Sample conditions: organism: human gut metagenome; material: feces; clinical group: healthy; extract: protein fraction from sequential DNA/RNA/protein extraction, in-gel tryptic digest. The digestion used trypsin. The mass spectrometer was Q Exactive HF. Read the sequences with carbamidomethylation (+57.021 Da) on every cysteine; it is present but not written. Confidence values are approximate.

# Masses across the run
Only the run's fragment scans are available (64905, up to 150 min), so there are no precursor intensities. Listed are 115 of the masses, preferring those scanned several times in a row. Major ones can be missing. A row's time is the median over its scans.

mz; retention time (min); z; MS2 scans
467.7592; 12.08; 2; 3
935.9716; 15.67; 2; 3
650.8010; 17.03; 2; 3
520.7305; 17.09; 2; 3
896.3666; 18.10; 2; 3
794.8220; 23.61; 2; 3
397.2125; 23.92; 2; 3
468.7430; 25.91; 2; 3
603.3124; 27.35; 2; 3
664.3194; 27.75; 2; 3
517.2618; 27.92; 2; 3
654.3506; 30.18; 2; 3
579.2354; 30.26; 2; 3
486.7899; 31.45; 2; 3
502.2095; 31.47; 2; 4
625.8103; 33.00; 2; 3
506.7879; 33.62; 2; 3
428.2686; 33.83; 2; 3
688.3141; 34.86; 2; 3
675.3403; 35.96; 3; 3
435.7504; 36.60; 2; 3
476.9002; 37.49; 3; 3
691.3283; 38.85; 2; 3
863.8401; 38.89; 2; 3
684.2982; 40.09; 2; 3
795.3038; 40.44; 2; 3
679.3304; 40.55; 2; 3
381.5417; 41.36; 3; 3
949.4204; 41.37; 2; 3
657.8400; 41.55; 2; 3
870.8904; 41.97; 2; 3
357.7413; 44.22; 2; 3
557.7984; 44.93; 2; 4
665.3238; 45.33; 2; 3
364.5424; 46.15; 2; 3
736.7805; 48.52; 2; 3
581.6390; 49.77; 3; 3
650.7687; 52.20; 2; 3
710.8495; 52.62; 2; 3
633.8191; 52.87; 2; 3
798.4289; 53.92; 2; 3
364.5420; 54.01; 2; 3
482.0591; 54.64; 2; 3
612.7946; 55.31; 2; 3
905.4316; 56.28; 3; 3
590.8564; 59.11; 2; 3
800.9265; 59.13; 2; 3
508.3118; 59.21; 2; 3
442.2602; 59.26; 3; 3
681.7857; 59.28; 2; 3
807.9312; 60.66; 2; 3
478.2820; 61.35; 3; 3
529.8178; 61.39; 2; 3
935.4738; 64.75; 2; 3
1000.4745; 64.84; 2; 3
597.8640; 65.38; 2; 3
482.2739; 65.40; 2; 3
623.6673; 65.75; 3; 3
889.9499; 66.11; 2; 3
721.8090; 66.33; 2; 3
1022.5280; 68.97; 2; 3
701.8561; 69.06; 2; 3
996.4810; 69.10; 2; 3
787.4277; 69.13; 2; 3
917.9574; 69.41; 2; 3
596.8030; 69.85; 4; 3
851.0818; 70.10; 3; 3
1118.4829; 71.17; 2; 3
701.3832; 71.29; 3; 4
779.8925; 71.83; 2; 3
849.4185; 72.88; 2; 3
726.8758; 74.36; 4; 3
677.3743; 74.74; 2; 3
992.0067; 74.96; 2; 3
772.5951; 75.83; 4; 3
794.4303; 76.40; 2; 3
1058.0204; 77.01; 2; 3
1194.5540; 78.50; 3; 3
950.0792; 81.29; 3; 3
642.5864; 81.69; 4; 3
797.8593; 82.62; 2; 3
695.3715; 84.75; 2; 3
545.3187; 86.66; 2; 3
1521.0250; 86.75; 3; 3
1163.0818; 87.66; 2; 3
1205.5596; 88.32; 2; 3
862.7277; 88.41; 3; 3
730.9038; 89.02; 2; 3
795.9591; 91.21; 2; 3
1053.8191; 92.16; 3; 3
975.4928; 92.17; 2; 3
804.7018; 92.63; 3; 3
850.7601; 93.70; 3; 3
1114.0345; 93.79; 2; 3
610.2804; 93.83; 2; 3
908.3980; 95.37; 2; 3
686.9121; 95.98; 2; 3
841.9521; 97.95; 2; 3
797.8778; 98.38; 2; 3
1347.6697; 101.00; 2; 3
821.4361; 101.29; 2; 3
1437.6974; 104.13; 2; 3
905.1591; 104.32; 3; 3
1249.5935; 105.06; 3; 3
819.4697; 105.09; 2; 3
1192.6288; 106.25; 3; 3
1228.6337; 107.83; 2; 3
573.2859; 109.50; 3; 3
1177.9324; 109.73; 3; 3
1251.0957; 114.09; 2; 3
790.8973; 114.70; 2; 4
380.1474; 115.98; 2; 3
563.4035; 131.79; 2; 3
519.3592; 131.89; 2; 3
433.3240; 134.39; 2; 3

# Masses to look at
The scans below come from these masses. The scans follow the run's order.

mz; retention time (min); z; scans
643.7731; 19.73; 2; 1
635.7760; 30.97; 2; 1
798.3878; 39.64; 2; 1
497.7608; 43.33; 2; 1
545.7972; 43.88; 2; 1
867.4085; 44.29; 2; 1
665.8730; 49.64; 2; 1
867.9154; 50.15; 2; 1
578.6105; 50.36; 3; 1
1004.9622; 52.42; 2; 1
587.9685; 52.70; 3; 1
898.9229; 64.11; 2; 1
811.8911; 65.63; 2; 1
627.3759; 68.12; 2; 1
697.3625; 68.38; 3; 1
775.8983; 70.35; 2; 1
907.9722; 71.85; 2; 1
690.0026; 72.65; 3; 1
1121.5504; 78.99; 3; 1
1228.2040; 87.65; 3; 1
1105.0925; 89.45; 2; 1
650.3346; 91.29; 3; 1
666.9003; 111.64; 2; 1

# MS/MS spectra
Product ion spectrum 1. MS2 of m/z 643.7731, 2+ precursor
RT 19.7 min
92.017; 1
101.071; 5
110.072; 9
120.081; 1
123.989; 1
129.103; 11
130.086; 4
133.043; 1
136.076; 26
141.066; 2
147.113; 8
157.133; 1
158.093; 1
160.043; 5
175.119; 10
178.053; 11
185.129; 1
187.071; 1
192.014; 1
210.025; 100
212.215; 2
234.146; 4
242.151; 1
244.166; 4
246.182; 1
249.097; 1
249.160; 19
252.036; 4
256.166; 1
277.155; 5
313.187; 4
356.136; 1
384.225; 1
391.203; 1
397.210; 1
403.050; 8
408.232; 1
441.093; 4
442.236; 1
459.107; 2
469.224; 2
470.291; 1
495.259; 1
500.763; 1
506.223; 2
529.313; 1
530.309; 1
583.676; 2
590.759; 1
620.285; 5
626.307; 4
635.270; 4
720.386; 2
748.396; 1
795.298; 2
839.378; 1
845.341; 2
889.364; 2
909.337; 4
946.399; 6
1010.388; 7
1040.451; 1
Assignments:
m/z 147.113: y1 +K
m/z 244.166: y2 +P
m/z 391.203: y3 +M(+15.99)
m/z 506.223: y4 +D
m/z 635.270: y5 +E
m/z 795.298: y6 +C
m/z 909.337: y7 +N
m/z 1010.388: y8 +T
m/z 277.155: b2 +IY
m/z 129.103: y1-H2O
m/z 130.086: y1-NH3
m/z 845.341: y7-CH4SO
m/z 249.160: a2
m/z 133.043: immonium C(cam)
m/z 136.076: immonium Y
Best hit: IYTNCEDM(+15.99)PK (0.99)

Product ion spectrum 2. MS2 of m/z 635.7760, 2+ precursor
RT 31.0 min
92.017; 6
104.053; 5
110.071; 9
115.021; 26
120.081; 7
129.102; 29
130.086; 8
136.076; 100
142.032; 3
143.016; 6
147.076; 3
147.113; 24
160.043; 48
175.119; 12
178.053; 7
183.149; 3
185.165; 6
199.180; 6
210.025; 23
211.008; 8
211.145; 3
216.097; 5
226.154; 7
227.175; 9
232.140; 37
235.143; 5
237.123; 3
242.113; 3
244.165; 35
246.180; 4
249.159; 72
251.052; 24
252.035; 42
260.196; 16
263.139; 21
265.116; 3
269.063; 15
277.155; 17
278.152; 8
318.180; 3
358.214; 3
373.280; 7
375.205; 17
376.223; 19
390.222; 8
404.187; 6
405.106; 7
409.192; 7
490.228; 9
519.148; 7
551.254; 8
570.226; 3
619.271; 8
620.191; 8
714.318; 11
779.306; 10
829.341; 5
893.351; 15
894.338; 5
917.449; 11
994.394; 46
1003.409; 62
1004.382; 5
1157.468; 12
Compared with scan 1, this peptide measures about 15.99 Da lighter. Shared peaks include that scan's b2, y1 and y2. Moved by the same mass: scan 1's y3 to 375.205, y4 to 490.228, y5 to 619.271, y6 to 779.306, y7 to 893.351.
Assignments:
m/z 147.113: y1 +K
m/z 244.165: y2 +P
m/z 375.205: y3 +M
m/z 490.228: y4 +D
m/z 619.271: y5 +E
m/z 779.306: y6 +C
m/z 893.351: y7 +N
m/z 994.394: y8 +T
m/z 1157.468: y9 +Y
m/z 277.155: b2 +IY
m/z 129.102: y1-H2O
m/z 130.086: y1-NH3
m/z 226.154: y2-H2O
m/z 570.226: y9-H2O++
m/z 249.159: a2
m/z 405.106: int. CED
m/z 519.148: int. NCED
m/z 104.053: immonium M
m/z 136.076: immonium Y
Best hit: IYTNCEDMPK (0.99)

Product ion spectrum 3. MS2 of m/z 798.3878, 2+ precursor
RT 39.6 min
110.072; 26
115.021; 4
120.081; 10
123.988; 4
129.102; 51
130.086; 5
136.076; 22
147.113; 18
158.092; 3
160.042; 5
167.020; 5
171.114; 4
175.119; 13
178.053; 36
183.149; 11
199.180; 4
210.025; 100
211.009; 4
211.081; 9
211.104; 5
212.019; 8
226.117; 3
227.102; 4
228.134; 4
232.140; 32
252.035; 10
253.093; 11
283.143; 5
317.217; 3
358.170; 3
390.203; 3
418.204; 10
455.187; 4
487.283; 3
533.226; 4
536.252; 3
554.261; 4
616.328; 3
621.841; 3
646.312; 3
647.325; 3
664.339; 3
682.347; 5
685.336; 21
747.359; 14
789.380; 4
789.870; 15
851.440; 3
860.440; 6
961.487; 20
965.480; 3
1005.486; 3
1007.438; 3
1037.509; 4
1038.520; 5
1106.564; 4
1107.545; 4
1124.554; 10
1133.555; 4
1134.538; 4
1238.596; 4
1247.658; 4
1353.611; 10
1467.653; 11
Assignments:
m/z 175.119: y1 +R
m/z 232.140: y2 +G
m/z 418.204: y4 +AD
m/z 533.226: y5 +D
m/z 646.312: y6 +I
m/z 747.359: y7 +T
m/z 860.440: y8 +L
m/z 961.487: y9 +T
m/z 1124.554: y10 +Y
m/z 1238.596: y11 +N
m/z 1353.611: y12 +D
m/z 1467.653: y13 +N
m/z 358.170: b3 +KND
m/z 158.092: y1-NH3
m/z 1107.545: y10-NH3
m/z 554.261: y10-NH3++
m/z 226.117: b2-NH3
m/z 455.187: b4-NH3
m/z 789.380: precursor-H2O++
m/z 789.870: precursor-NH3++
m/z 136.076: immonium Y
Best hit: KNDNYTLTIDADGR (0.99)

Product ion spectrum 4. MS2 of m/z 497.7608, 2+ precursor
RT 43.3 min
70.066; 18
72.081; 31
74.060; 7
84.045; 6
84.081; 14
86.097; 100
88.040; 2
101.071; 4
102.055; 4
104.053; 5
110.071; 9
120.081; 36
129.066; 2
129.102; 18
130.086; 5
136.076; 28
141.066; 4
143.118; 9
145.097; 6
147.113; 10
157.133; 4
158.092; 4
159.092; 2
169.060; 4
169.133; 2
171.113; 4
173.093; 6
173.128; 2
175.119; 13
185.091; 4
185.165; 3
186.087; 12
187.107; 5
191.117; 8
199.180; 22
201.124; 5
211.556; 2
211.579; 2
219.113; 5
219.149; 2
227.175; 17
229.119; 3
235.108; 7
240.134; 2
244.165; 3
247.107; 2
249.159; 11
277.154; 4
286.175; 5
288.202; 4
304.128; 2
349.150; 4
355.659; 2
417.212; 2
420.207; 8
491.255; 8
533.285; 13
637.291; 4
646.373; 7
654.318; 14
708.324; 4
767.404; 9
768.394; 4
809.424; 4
Assignments:
m/z 175.119: y1 +R
m/z 420.207: y3 +MN
m/z 533.285: y4 +L
m/z 646.373: y5 +I
m/z 809.424: y6 +Y
m/z 186.087: b2 +AN
m/z 349.150: b3 +Y
m/z 169.060: b2-NH3
m/z 158.092: a2
m/z 86.097: immonium L/I
m/z 104.053: immonium M
m/z 136.076: immonium Y
Best hit: ANYILMNR (0.95)

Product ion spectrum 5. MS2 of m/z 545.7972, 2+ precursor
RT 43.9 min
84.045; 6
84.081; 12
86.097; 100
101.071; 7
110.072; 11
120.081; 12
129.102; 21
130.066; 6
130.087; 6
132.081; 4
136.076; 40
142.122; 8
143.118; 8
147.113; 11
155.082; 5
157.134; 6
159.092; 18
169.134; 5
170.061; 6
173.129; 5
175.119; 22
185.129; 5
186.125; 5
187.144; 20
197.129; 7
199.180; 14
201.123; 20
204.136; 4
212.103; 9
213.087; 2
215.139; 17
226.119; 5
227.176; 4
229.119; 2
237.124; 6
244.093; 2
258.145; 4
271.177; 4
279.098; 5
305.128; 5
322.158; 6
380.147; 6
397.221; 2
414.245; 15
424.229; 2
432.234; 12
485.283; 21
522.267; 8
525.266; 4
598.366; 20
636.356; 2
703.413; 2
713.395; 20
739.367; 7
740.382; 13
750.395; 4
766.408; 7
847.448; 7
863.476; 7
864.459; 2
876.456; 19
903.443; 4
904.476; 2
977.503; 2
Assignments:
m/z 175.119: y1 +R
m/z 414.245: y4 +PAA
m/z 485.283: y5 +A
m/z 598.366: y6 +I
m/z 713.395: y7 +D
m/z 876.456: y8 +Y
m/z 977.503: y9 +T
m/z 215.139: b2 +LT
m/z 397.221: y4-NH3
m/z 197.129: b2-H2O
m/z 187.144: a2
m/z 157.134: int. IA-CO
m/z 185.129: int. IA
m/z 201.123: int. DI-CO
m/z 229.119: int. DI
m/z 279.098: int. YD
m/z 380.147: int. TYD
m/z 86.097: immonium L/I
m/z 136.076: immonium Y
Best hit: LTYDIAPAAR (0.99)

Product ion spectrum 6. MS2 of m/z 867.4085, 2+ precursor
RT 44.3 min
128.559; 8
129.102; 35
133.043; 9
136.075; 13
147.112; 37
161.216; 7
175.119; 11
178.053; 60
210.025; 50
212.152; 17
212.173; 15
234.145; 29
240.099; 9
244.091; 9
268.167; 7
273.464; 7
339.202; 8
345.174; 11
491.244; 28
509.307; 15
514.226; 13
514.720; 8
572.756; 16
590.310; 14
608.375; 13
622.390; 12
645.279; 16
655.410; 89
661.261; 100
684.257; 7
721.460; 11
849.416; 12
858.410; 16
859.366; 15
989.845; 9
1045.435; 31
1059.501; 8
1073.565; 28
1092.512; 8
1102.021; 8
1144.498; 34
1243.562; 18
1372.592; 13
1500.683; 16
Assignments:
m/z 147.112: y1 +K
m/z 234.145: y2 +S
m/z 590.310: y5 +IDQ
m/z 1073.565: y9
m/z 661.261: b5
m/z 859.366: b7 +PT
m/z 1045.435: b8 +W
m/z 1144.498: b9 +V
m/z 572.756: b9++
m/z 1500.683: b12 +IDQ
m/z 129.102: y1-H2O
m/z 345.174: y3-NH3
m/z 514.226: b8-H2O++
m/z 514.720: b8-NH3++
m/z 858.410: precursor-H2O++
m/z 244.091: int. DQ
Best hit: MREEDPTWVIDQSK (0.90)

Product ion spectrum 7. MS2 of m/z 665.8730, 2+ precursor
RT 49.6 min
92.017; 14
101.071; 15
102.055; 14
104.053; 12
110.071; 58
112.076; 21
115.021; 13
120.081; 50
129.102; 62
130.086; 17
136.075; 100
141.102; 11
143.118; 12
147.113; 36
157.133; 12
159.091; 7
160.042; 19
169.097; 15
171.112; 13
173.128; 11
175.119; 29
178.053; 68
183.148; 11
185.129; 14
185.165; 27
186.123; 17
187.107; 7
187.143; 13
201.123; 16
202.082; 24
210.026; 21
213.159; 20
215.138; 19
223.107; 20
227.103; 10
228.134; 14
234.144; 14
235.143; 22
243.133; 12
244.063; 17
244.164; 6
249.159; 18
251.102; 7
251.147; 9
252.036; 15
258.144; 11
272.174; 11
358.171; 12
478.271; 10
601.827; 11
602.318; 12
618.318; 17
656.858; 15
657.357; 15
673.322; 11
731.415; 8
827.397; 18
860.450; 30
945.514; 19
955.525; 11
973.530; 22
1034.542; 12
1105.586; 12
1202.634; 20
Assignments: nothing assigned
Best hit: no confident match

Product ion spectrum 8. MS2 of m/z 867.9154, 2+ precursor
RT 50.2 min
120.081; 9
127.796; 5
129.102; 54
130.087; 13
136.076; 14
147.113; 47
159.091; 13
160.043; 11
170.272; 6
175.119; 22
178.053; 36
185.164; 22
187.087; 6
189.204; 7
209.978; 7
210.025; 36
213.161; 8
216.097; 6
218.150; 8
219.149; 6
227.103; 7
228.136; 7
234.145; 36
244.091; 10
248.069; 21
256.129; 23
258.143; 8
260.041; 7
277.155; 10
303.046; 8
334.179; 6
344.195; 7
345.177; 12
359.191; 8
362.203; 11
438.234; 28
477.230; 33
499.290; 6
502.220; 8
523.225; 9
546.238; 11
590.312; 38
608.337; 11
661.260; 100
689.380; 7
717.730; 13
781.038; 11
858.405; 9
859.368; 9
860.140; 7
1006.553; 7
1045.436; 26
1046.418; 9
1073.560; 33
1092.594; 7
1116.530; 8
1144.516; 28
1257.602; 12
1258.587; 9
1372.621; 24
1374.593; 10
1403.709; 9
Assignments:
m/z 147.113: y1 +K
m/z 234.145: y2 +S
m/z 362.203: y3 +Q
m/z 477.230: y4 +D
m/z 590.312: y5 +I
m/z 689.380: y6 +V
m/z 438.234: y7++ +W
m/z 1073.560: y9 +PT
m/z 546.238: b4
m/z 661.260: b5 +D
m/z 859.368: b7 +PT
m/z 1045.436: b8 +W
m/z 523.225: b8++
m/z 1144.516: b9 +V
m/z 1257.602: b10 +I
m/z 1372.621: b11 +D
m/z 129.102: y1-H2O
m/z 130.087: y1-NH3
m/z 344.195: y3-H2O
m/z 345.177: y3-NH3
m/z 858.405: precursor-H2O++
m/z 185.164: int. VI-CO
m/z 213.161: int. VI
m/z 216.097: int. QS
m/z 244.091: int. DQ
m/z 159.091: immonium W
Best hit: MREEDPTWVIDQSK via the M+1 peak (0.99)

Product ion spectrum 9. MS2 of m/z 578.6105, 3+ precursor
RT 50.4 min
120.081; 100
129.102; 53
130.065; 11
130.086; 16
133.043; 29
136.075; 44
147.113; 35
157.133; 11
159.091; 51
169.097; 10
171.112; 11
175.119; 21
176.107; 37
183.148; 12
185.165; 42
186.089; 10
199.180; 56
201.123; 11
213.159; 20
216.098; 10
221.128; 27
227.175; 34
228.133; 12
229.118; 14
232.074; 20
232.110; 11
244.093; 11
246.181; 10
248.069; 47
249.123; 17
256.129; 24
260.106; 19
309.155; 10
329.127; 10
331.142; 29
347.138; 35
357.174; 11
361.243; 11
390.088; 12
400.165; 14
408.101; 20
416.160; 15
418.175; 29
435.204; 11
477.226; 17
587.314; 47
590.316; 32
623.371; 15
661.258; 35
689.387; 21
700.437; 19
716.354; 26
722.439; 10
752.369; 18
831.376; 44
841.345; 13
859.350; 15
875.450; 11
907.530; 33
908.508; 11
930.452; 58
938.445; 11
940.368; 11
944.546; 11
The same neutral mass as scan 6, at another charge, but 6 min later. Recurring here: scan 6's b5, b7, y1 and y5.
Assignments:
m/z 147.113: y1 +K
m/z 477.226: y4 +DQS
m/z 590.316: y5 +I
m/z 689.387: y6 +V
m/z 875.450: y7 +W
m/z 661.258: b5
m/z 859.350: b7 +PT
m/z 129.102: y1-H2O
m/z 130.086: y1-NH3
m/z 400.165: b3-NH3
m/z 841.345: b7-H2O
m/z 159.091: immonium W
Best hit: MREEDPTWVIDQSK (0.90)

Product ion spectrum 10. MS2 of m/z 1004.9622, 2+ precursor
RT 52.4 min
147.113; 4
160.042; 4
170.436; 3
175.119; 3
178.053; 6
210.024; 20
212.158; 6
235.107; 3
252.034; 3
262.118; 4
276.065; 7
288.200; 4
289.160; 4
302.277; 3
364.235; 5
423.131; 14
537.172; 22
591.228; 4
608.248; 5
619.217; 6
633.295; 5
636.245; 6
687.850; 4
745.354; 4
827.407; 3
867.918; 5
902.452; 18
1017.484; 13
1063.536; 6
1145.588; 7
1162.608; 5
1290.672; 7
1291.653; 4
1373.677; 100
Assignments:
m/z 175.119: y1 +R
m/z 289.160: y2 +N
m/z 633.295: y5 +TNE
m/z 902.452: y8 +GVI
m/z 1017.484: y9 +D
m/z 1145.588: y10 +K
m/z 1373.677: y12 +PM
m/z 276.065: b2 +CD
m/z 423.131: b3 +F
m/z 537.172: b4 +N
m/z 636.245: b5 +V
m/z 619.217: b5-NH3
m/z 608.248: a5
m/z 262.118: int. FN
Best hit: CDFNVPMKDGVITNENR (0.99)

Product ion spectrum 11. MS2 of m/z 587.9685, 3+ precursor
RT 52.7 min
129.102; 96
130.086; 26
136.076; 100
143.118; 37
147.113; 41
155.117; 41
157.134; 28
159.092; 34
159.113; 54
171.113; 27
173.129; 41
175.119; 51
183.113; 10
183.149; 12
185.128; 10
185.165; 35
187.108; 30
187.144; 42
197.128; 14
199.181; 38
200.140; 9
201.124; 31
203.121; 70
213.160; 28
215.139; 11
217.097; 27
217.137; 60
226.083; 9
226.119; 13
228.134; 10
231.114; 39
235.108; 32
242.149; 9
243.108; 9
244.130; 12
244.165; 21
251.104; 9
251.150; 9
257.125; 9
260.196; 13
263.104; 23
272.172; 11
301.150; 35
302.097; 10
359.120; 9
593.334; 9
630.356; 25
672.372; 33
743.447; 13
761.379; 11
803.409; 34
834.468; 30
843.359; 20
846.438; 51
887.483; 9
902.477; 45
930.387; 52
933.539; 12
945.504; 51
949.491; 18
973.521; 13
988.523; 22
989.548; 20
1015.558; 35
Assignments:
m/z 147.113: y1 +K
m/z 244.165: y2 +P
m/z 672.372: y6
m/z 803.409: y7 +M
m/z 902.477: y8 +V
m/z 1015.558: y9 +I
m/z 593.334: y11++ +AV
m/z 263.104: b2 +FD
m/z 129.102: y1-H2O
m/z 130.086: y1-NH3
m/z 235.108: a2
Best hit: FDENAAVIVMADKNPK (0.98)

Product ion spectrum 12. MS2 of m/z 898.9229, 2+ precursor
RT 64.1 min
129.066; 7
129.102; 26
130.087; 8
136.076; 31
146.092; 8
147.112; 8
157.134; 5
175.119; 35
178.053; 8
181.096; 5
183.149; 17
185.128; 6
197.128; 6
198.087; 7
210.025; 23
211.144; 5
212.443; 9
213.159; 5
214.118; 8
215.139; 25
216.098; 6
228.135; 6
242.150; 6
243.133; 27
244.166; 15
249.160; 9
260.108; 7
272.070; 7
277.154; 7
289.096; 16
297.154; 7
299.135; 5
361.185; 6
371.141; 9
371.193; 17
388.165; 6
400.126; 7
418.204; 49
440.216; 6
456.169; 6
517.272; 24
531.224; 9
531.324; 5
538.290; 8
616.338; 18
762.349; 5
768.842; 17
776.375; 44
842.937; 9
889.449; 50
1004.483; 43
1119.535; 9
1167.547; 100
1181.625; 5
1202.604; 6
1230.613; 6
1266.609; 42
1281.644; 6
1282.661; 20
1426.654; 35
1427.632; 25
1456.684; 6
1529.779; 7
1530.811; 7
Assignments:
m/z 175.119: y1 +R
m/z 361.185: y3 +GE
m/z 418.204: y4 +G
m/z 517.272: y5 +V
m/z 616.338: y6 +V
m/z 776.375: y7 +C
m/z 889.449: y8 +L
m/z 1004.483: y9 +D
m/z 1167.547: y10 +Y
m/z 1266.609: y11 +V
m/z 1426.654: y12 +C
m/z 243.133: b2 +LE
m/z 371.193: b3 +Q
m/z 531.224: b4 +C
m/z 768.842: y13-H2O++
m/z 215.139: a2
m/z 214.118: int. VGG
m/z 260.108: int. CV
m/z 289.096: int. QC
m/z 388.165: int. QCV
m/z 136.076: immonium Y
Best hit: LEQCVYDLCVVGGER (0.99)

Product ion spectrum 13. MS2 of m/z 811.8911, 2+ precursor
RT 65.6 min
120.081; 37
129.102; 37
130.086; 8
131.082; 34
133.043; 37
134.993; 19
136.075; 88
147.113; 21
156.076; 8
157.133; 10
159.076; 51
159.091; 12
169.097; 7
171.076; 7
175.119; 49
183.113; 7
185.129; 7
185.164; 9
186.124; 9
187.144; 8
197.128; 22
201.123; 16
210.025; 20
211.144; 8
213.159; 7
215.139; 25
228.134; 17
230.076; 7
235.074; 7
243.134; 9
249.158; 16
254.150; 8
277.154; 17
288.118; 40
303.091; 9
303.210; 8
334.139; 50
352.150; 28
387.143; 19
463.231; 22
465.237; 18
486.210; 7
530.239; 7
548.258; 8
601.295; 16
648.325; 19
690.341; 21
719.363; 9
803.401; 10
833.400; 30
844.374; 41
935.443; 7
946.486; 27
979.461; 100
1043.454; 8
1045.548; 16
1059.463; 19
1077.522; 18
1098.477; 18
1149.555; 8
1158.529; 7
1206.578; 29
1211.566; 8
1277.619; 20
Assignments:
m/z 156.076: y1 +H
m/z 387.143: y3 +AC
m/z 486.210: y4 +V
m/z 844.374: y7 +PNF
m/z 1059.463: y9 +NT
m/z 530.239: y9++
m/z 1158.529: y10 +V
m/z 352.150: b3 +STY
m/z 465.237: b4 +L
m/z 171.076: b2-H2O
m/z 334.139: b3-H2O
m/z 120.081: immonium F
m/z 133.043: immonium C(cam)
m/z 136.075: immonium Y
Best hit: STYLVNTPNFVACH (0.99)

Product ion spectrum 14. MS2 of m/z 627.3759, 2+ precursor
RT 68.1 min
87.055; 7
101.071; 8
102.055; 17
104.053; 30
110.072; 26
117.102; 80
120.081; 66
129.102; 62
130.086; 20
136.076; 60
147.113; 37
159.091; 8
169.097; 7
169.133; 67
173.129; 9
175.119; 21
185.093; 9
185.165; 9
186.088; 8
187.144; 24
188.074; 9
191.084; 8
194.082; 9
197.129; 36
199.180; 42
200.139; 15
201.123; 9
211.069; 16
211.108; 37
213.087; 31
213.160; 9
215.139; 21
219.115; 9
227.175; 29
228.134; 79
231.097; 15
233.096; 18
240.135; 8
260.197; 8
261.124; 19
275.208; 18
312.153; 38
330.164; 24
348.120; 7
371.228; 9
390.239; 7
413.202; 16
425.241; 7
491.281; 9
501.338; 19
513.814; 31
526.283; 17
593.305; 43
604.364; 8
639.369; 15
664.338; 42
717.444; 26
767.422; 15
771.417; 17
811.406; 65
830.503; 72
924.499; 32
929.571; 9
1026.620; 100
Assignments:
m/z 147.113: y1 +K
m/z 260.197: y2 +L
m/z 501.338: y4 +LQ
m/z 830.503: y7 +SEI
m/z 929.571: y8 +V
m/z 1026.620: y9 +P
m/z 513.814: y9++
m/z 228.134: b2 +VQ
m/z 129.102: y1-H2O
m/z 130.086: y1-NH3
m/z 371.228: y3-NH3
m/z 211.108: b2-NH3
m/z 200.139: a2
m/z 330.164: int. SEI
m/z 413.202: int. PVSE
m/z 639.369: int. PVSEIL
m/z 101.071: immonium Q
m/z 102.055: immonium E
Best hit: VQPVSEILQLK (0.99)

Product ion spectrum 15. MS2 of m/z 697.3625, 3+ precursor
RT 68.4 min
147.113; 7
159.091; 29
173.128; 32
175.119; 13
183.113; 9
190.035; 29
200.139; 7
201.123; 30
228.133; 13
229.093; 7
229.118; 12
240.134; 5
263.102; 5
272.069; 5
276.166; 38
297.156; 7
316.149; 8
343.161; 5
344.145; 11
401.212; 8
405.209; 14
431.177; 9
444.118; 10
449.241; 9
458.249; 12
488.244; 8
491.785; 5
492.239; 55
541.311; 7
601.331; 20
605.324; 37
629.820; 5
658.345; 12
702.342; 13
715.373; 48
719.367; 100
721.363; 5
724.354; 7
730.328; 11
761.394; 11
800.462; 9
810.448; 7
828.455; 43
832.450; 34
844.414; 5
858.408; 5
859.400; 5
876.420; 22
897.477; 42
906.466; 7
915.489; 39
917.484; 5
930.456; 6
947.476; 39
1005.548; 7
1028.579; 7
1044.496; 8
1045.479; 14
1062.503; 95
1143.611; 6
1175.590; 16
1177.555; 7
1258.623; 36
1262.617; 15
Assignments:
m/z 175.119: y1 +R
m/z 276.166: y2 +T
m/z 405.209: y3 +E
m/z 492.239: y4 +S
m/z 605.324: y5 +L
m/z 719.367: y6 +N
m/z 832.450: y7 +I
m/z 947.476: y8 +D
m/z 1062.503: y9 +D
m/z 1175.590: y10 +I
m/z 1262.617: y11 +S
m/z 401.212: b5
m/z 488.244: b6 +S
m/z 601.331: b7 +L
m/z 658.345: b8 +G
m/z 715.373: b9 +G
m/z 828.455: b10 +L
m/z 915.489: b11 +S
m/z 458.249: b11++
m/z 1028.579: b12 +I
m/z 1143.611: b13 +D
m/z 1258.623: b14 +D
m/z 629.820: b14++
m/z 702.342: y6-NH3
m/z 930.456: y8-NH3
m/z 1044.496: y9-H2O
m/z 1045.479: y9-NH3
m/z 810.448: b10-H2O
m/z 897.477: b11-H2O
m/z 449.241: b11-H2O++
m/z 800.462: a10
m/z 173.128: int. SL-CO
m/z 183.113: int. SL-H2O
m/z 200.139: int. IN-CO
m/z 201.123: int. SL
m/z 228.133: int. IN
m/z 229.118: int. ID
m/z 316.149: int. SID
m/z 343.161: int. DIN
m/z 344.145: int. IDD
m/z 431.177: int. SIDD
Best hit: KGSGASLGGLSIDDINLSETR (0.99)

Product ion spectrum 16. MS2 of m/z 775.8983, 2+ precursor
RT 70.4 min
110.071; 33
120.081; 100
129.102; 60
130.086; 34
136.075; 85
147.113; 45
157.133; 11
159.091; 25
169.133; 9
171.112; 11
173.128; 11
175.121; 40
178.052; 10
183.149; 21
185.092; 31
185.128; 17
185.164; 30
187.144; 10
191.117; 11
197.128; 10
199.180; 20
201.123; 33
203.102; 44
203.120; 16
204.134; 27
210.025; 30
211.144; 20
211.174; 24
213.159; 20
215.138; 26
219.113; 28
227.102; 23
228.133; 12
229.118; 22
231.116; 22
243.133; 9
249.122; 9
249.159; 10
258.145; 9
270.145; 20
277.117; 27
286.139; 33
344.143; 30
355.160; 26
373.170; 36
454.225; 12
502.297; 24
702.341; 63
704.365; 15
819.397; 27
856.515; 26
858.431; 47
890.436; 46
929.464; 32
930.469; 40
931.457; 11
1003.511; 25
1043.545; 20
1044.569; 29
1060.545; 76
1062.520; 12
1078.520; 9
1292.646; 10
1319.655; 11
Assignments:
m/z 147.113: y1 +K
m/z 204.134: y2 +G
m/z 502.297: y5 +NAL
m/z 704.365: y7 +AM
m/z 819.397: y8 +D
m/z 890.436: y9 +A
m/z 1003.511: y10 +L
m/z 1060.545: y11 +G
m/z 203.102: b2 +TT
m/z 129.102: y1-H2O
m/z 130.086: y1-NH3
m/z 185.092: b2-H2O
m/z 286.139: b3-H2O
m/z 373.170: b4-H2O
Best hit: TTTSVGLADAMNALGK via the M+1 peak (0.75) or TTTSVGLADAMNAIGK via the M+1 peak (0.25)

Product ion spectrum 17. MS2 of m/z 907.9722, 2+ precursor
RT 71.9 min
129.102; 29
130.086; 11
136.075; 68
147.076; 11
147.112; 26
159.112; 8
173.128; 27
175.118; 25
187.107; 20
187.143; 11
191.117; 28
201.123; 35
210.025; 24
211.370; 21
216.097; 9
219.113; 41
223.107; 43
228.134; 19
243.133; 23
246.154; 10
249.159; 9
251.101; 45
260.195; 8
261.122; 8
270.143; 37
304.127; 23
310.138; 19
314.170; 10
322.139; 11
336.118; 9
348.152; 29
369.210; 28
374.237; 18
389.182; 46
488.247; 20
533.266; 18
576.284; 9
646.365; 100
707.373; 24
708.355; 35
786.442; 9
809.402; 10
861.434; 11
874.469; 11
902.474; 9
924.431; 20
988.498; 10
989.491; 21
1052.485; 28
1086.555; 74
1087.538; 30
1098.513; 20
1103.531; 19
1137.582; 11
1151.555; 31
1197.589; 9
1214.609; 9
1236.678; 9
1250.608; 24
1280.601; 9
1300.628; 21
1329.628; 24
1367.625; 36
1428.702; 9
Assignments:
m/z 175.118: y1 +R
m/z 646.365: y5
m/z 874.469: y7 +LD
m/z 989.491: y8 +D
m/z 1086.555: y9 +P
m/z 1214.609: y10 +Q
m/z 1329.628: y11 +D
m/z 1428.702: y12 +V
m/z 201.123: b2 +SI
m/z 1197.589: y10-NH3
m/z 270.143: b3-H2O
m/z 369.210: b4-H2O
m/z 809.402: b8-NH3
m/z 924.431: b9-NH3
m/z 1151.555: b11-H2O
m/z 173.128: a2
m/z 314.170: int. VVD
Best hit: SISVVDQPDLDPQFVR (0.99)

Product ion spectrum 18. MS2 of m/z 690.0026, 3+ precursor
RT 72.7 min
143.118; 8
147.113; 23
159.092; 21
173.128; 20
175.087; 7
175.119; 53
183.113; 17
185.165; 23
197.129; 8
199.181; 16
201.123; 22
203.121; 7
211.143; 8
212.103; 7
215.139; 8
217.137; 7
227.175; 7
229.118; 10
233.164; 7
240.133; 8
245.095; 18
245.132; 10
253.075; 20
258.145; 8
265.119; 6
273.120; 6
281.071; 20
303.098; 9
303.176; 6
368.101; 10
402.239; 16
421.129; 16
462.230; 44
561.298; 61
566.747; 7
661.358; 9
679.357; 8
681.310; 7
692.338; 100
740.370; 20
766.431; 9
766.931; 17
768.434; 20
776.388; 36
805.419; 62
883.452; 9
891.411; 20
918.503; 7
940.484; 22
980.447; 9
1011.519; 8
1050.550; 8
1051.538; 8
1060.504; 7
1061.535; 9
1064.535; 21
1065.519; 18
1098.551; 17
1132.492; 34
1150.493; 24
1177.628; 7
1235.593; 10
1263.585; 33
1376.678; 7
Assignments:
m/z 175.119: y1 +R
m/z 462.230: y4 +ATD
m/z 561.298: y5 +V
m/z 692.338: y6 +M
m/z 805.419: y7 +I
m/z 918.503: y8 +L
m/z 661.358: b5
m/z 776.388: b6 +D
m/z 891.411: b7 +N(+0.98)
m/z 1150.493: b10 +GDS
m/z 1263.585: b11 +L
m/z 1376.678: b12 +I
m/z 273.120: y2-NH3
m/z 1132.492: b10-H2O
m/z 566.747: b10-H2O++
m/z 1235.593: a11
m/z 173.128: int. SL-CO
m/z 183.113: int. SL-H2O
m/z 199.181: int. LI-CO
m/z 201.123: int. SL
m/z 217.137: int. IM-CO
m/z 227.175: int. LI
m/z 245.132: int. IM
Best hit: VREIYDN(+0.98)GDSLIMVATDR (0.98)

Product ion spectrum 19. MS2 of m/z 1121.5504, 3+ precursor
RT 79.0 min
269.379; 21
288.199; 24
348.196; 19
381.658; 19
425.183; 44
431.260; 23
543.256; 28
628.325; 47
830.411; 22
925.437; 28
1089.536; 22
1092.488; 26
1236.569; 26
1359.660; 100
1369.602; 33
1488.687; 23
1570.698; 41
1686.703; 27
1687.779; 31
Assignments: nothing assigned
Best hit: unknown

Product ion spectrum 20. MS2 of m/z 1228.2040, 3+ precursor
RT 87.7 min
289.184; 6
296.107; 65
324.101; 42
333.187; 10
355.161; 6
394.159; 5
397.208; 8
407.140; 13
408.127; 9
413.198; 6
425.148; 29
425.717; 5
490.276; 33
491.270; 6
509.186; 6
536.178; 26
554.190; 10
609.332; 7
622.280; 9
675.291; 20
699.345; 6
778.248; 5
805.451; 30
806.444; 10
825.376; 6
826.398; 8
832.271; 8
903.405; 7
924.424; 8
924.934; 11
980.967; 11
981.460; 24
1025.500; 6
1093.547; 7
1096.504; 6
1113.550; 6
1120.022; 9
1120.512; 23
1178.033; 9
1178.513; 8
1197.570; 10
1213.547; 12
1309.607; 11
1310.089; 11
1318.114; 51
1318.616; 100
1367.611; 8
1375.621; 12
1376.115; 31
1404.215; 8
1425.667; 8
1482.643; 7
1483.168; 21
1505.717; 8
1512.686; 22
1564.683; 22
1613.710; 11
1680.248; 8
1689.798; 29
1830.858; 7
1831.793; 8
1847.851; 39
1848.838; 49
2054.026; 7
Assignments:
m/z 333.187: y3 +GTR
m/z 609.332: y5 +LY
m/z 805.451: y7 +PV
m/z 1197.570: y10 +TCM
m/z 1512.686: y13 +NSN
m/z 825.376: y14++ +H
m/z 1847.851: y16 +PT
m/z 924.424: y16++
m/z 980.967: y17++ +L
m/z 1120.022: y19++ +YD
m/z 1318.114: y23++
m/z 1375.621: y24++ +D
m/z 324.101: b2 +CY
m/z 425.148: b3 +T
m/z 554.190: b4 +E
m/z 832.271: b6 +YD
m/z 1309.607: y23-NH3++
m/z 407.140: b3-H2O
m/z 536.178: b4-H2O
m/z 296.107: a2
m/z 394.159: int. YTE
m/z 397.208: int. DPLA
m/z 509.186: int. TEYD
m/z 675.291: int. PLADYD
m/z 924.934: y16++ isotope
m/z 981.460: y17++ isotope
m/z 1318.616: y23++ isotope
m/z 1376.115: y24++ isotope
Best hit: CYTEYDVDPLADYDLPTHNSNTCMPVLYGTR via the M+2 peak (0.50) or CYTEYDVDPLADYDLPTHNSN(+0.98)TCMPVLYGTR via the M+1 peak (0.25) or CYTEYDVDPLADYDLPTHN(+0.98)SNTCMPVLYGTR via the M+1 peak (0.25)

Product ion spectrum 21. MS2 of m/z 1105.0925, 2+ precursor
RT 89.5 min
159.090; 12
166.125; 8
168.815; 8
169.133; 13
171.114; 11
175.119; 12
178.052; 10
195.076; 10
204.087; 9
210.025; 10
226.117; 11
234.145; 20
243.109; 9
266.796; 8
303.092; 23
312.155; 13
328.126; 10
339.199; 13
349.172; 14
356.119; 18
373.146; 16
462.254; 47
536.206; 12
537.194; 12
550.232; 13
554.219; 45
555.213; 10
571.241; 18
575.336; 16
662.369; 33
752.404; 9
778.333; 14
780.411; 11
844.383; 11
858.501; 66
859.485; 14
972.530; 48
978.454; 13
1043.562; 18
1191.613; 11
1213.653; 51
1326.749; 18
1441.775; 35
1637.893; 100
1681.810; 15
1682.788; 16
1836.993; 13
Assignments:
m/z 234.145: y2 +SK
m/z 349.172: y3 +D
m/z 462.254: y4 +L
m/z 575.336: y5 +I
m/z 662.369: y6 +S
m/z 858.501: y8 +PV
m/z 972.530: y9 +N
m/z 1043.562: y10 +A
m/z 1213.653: y12 +GL
m/z 1326.749: y13 +I
m/z 1441.775: y14 +D
m/z 1637.893: y16 +PV
m/z 373.146: b4
m/z 571.241: b6 +PT
m/z 356.119: b4-NH3
m/z 554.219: b6-NH3
m/z 978.454: b10-NH3
m/z 171.114: int. IG
m/z 312.155: int. PVD
Best hit: SGNNPTPVDIGLANPVSILDSK via the M+1 peak (0.90)

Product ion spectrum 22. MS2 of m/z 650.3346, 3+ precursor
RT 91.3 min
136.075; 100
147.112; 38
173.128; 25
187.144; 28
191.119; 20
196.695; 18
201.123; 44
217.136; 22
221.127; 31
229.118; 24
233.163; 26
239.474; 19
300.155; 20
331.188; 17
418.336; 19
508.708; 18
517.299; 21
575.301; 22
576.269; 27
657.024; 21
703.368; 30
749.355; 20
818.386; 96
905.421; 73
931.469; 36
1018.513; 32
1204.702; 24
Assignments:
m/z 147.112: y1 +K
m/z 517.299: y5
m/z 703.368: y7 +AD
m/z 818.386: y8 +D
m/z 931.469: y9 +I
m/z 576.269: b5
m/z 905.421: b8 +LTD
m/z 1018.513: b9 +I
m/z 201.123: int. DI-CO
m/z 229.118: int. DI
m/z 300.155: int. IDA
Best hit: ADKNFLTDIIDADLAEGK (0.90)

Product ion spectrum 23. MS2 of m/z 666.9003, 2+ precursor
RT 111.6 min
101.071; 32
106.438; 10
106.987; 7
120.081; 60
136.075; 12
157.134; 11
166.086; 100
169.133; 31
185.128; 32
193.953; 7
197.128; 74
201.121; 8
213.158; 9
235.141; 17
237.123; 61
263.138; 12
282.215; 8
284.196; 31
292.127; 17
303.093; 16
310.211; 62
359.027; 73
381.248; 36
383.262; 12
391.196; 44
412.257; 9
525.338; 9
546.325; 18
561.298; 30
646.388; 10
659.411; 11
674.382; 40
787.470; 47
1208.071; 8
Assignments:
m/z 166.086: y1 +F
m/z 237.123: y2 +A
m/z 546.325: y5 +PVI
m/z 659.411: y6 +I
m/z 263.138: b2 +VY
m/z 391.196: b3 +Q
m/z 561.298: b5 +IG
m/z 674.382: b6 +I
m/z 787.470: b7 +I
m/z 235.141: a2
m/z 646.388: a6
m/z 157.134: int. IA-CO
m/z 169.133: int. PV-CO
m/z 185.128: int. IA
m/z 197.128: int. PV
m/z 213.158: int. VI
m/z 284.196: int. IGI
m/z 292.127: int. YQ
m/z 310.211: int. IPV
m/z 381.248: int. GIIP
m/z 412.257: int. QIGI
m/z 101.071: immonium Q
m/z 120.081: immonium F
m/z 136.075: immonium Y
Best hit: VYQIGIIPVIAF (0.99)

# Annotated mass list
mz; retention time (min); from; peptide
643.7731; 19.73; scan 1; IYTNCEDM(+15.99)PK
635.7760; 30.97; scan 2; IYTNCEDMPK
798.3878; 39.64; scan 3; KNDNYTLTIDADGR
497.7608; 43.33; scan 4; ANYILMNR
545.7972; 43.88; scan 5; LTYDIAPAAR
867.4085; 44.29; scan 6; MREEDPTWVIDQSK
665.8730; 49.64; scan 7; not assigned
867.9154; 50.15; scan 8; MREEDPTWVIDQSK via the M+1 peak
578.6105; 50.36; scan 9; MREEDPTWVIDQSK
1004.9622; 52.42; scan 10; CDFNVPMKDGVITNENR
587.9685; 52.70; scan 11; FDENAAVIVMADKNPK
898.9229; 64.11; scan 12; LEQCVYDLCVVGGER
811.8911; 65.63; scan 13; STYLVNTPNFVACH
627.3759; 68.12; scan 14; VQPVSEILQLK
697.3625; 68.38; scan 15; KGSGASLGGLSIDDINLSETR
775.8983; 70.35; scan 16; TTTSVGLADAMNALGK via the M+1 peak (I or L uncertain)
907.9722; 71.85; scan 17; SISVVDQPDLDPQFVR
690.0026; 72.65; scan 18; VREIYDN(+0.98)GDSLIMVATDR
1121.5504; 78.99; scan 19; not assigned
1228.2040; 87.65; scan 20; CYTEYDVDPLADYDLPTHNSNTCMPVLYGTR via the M+2 peak (uncertain)
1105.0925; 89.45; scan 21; SGNNPTPVDIGLANPVSILDSK via the M+1 peak
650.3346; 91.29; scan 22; ADKNFLTDIIDADLAEGK
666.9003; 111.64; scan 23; VYQIGIIPVIAF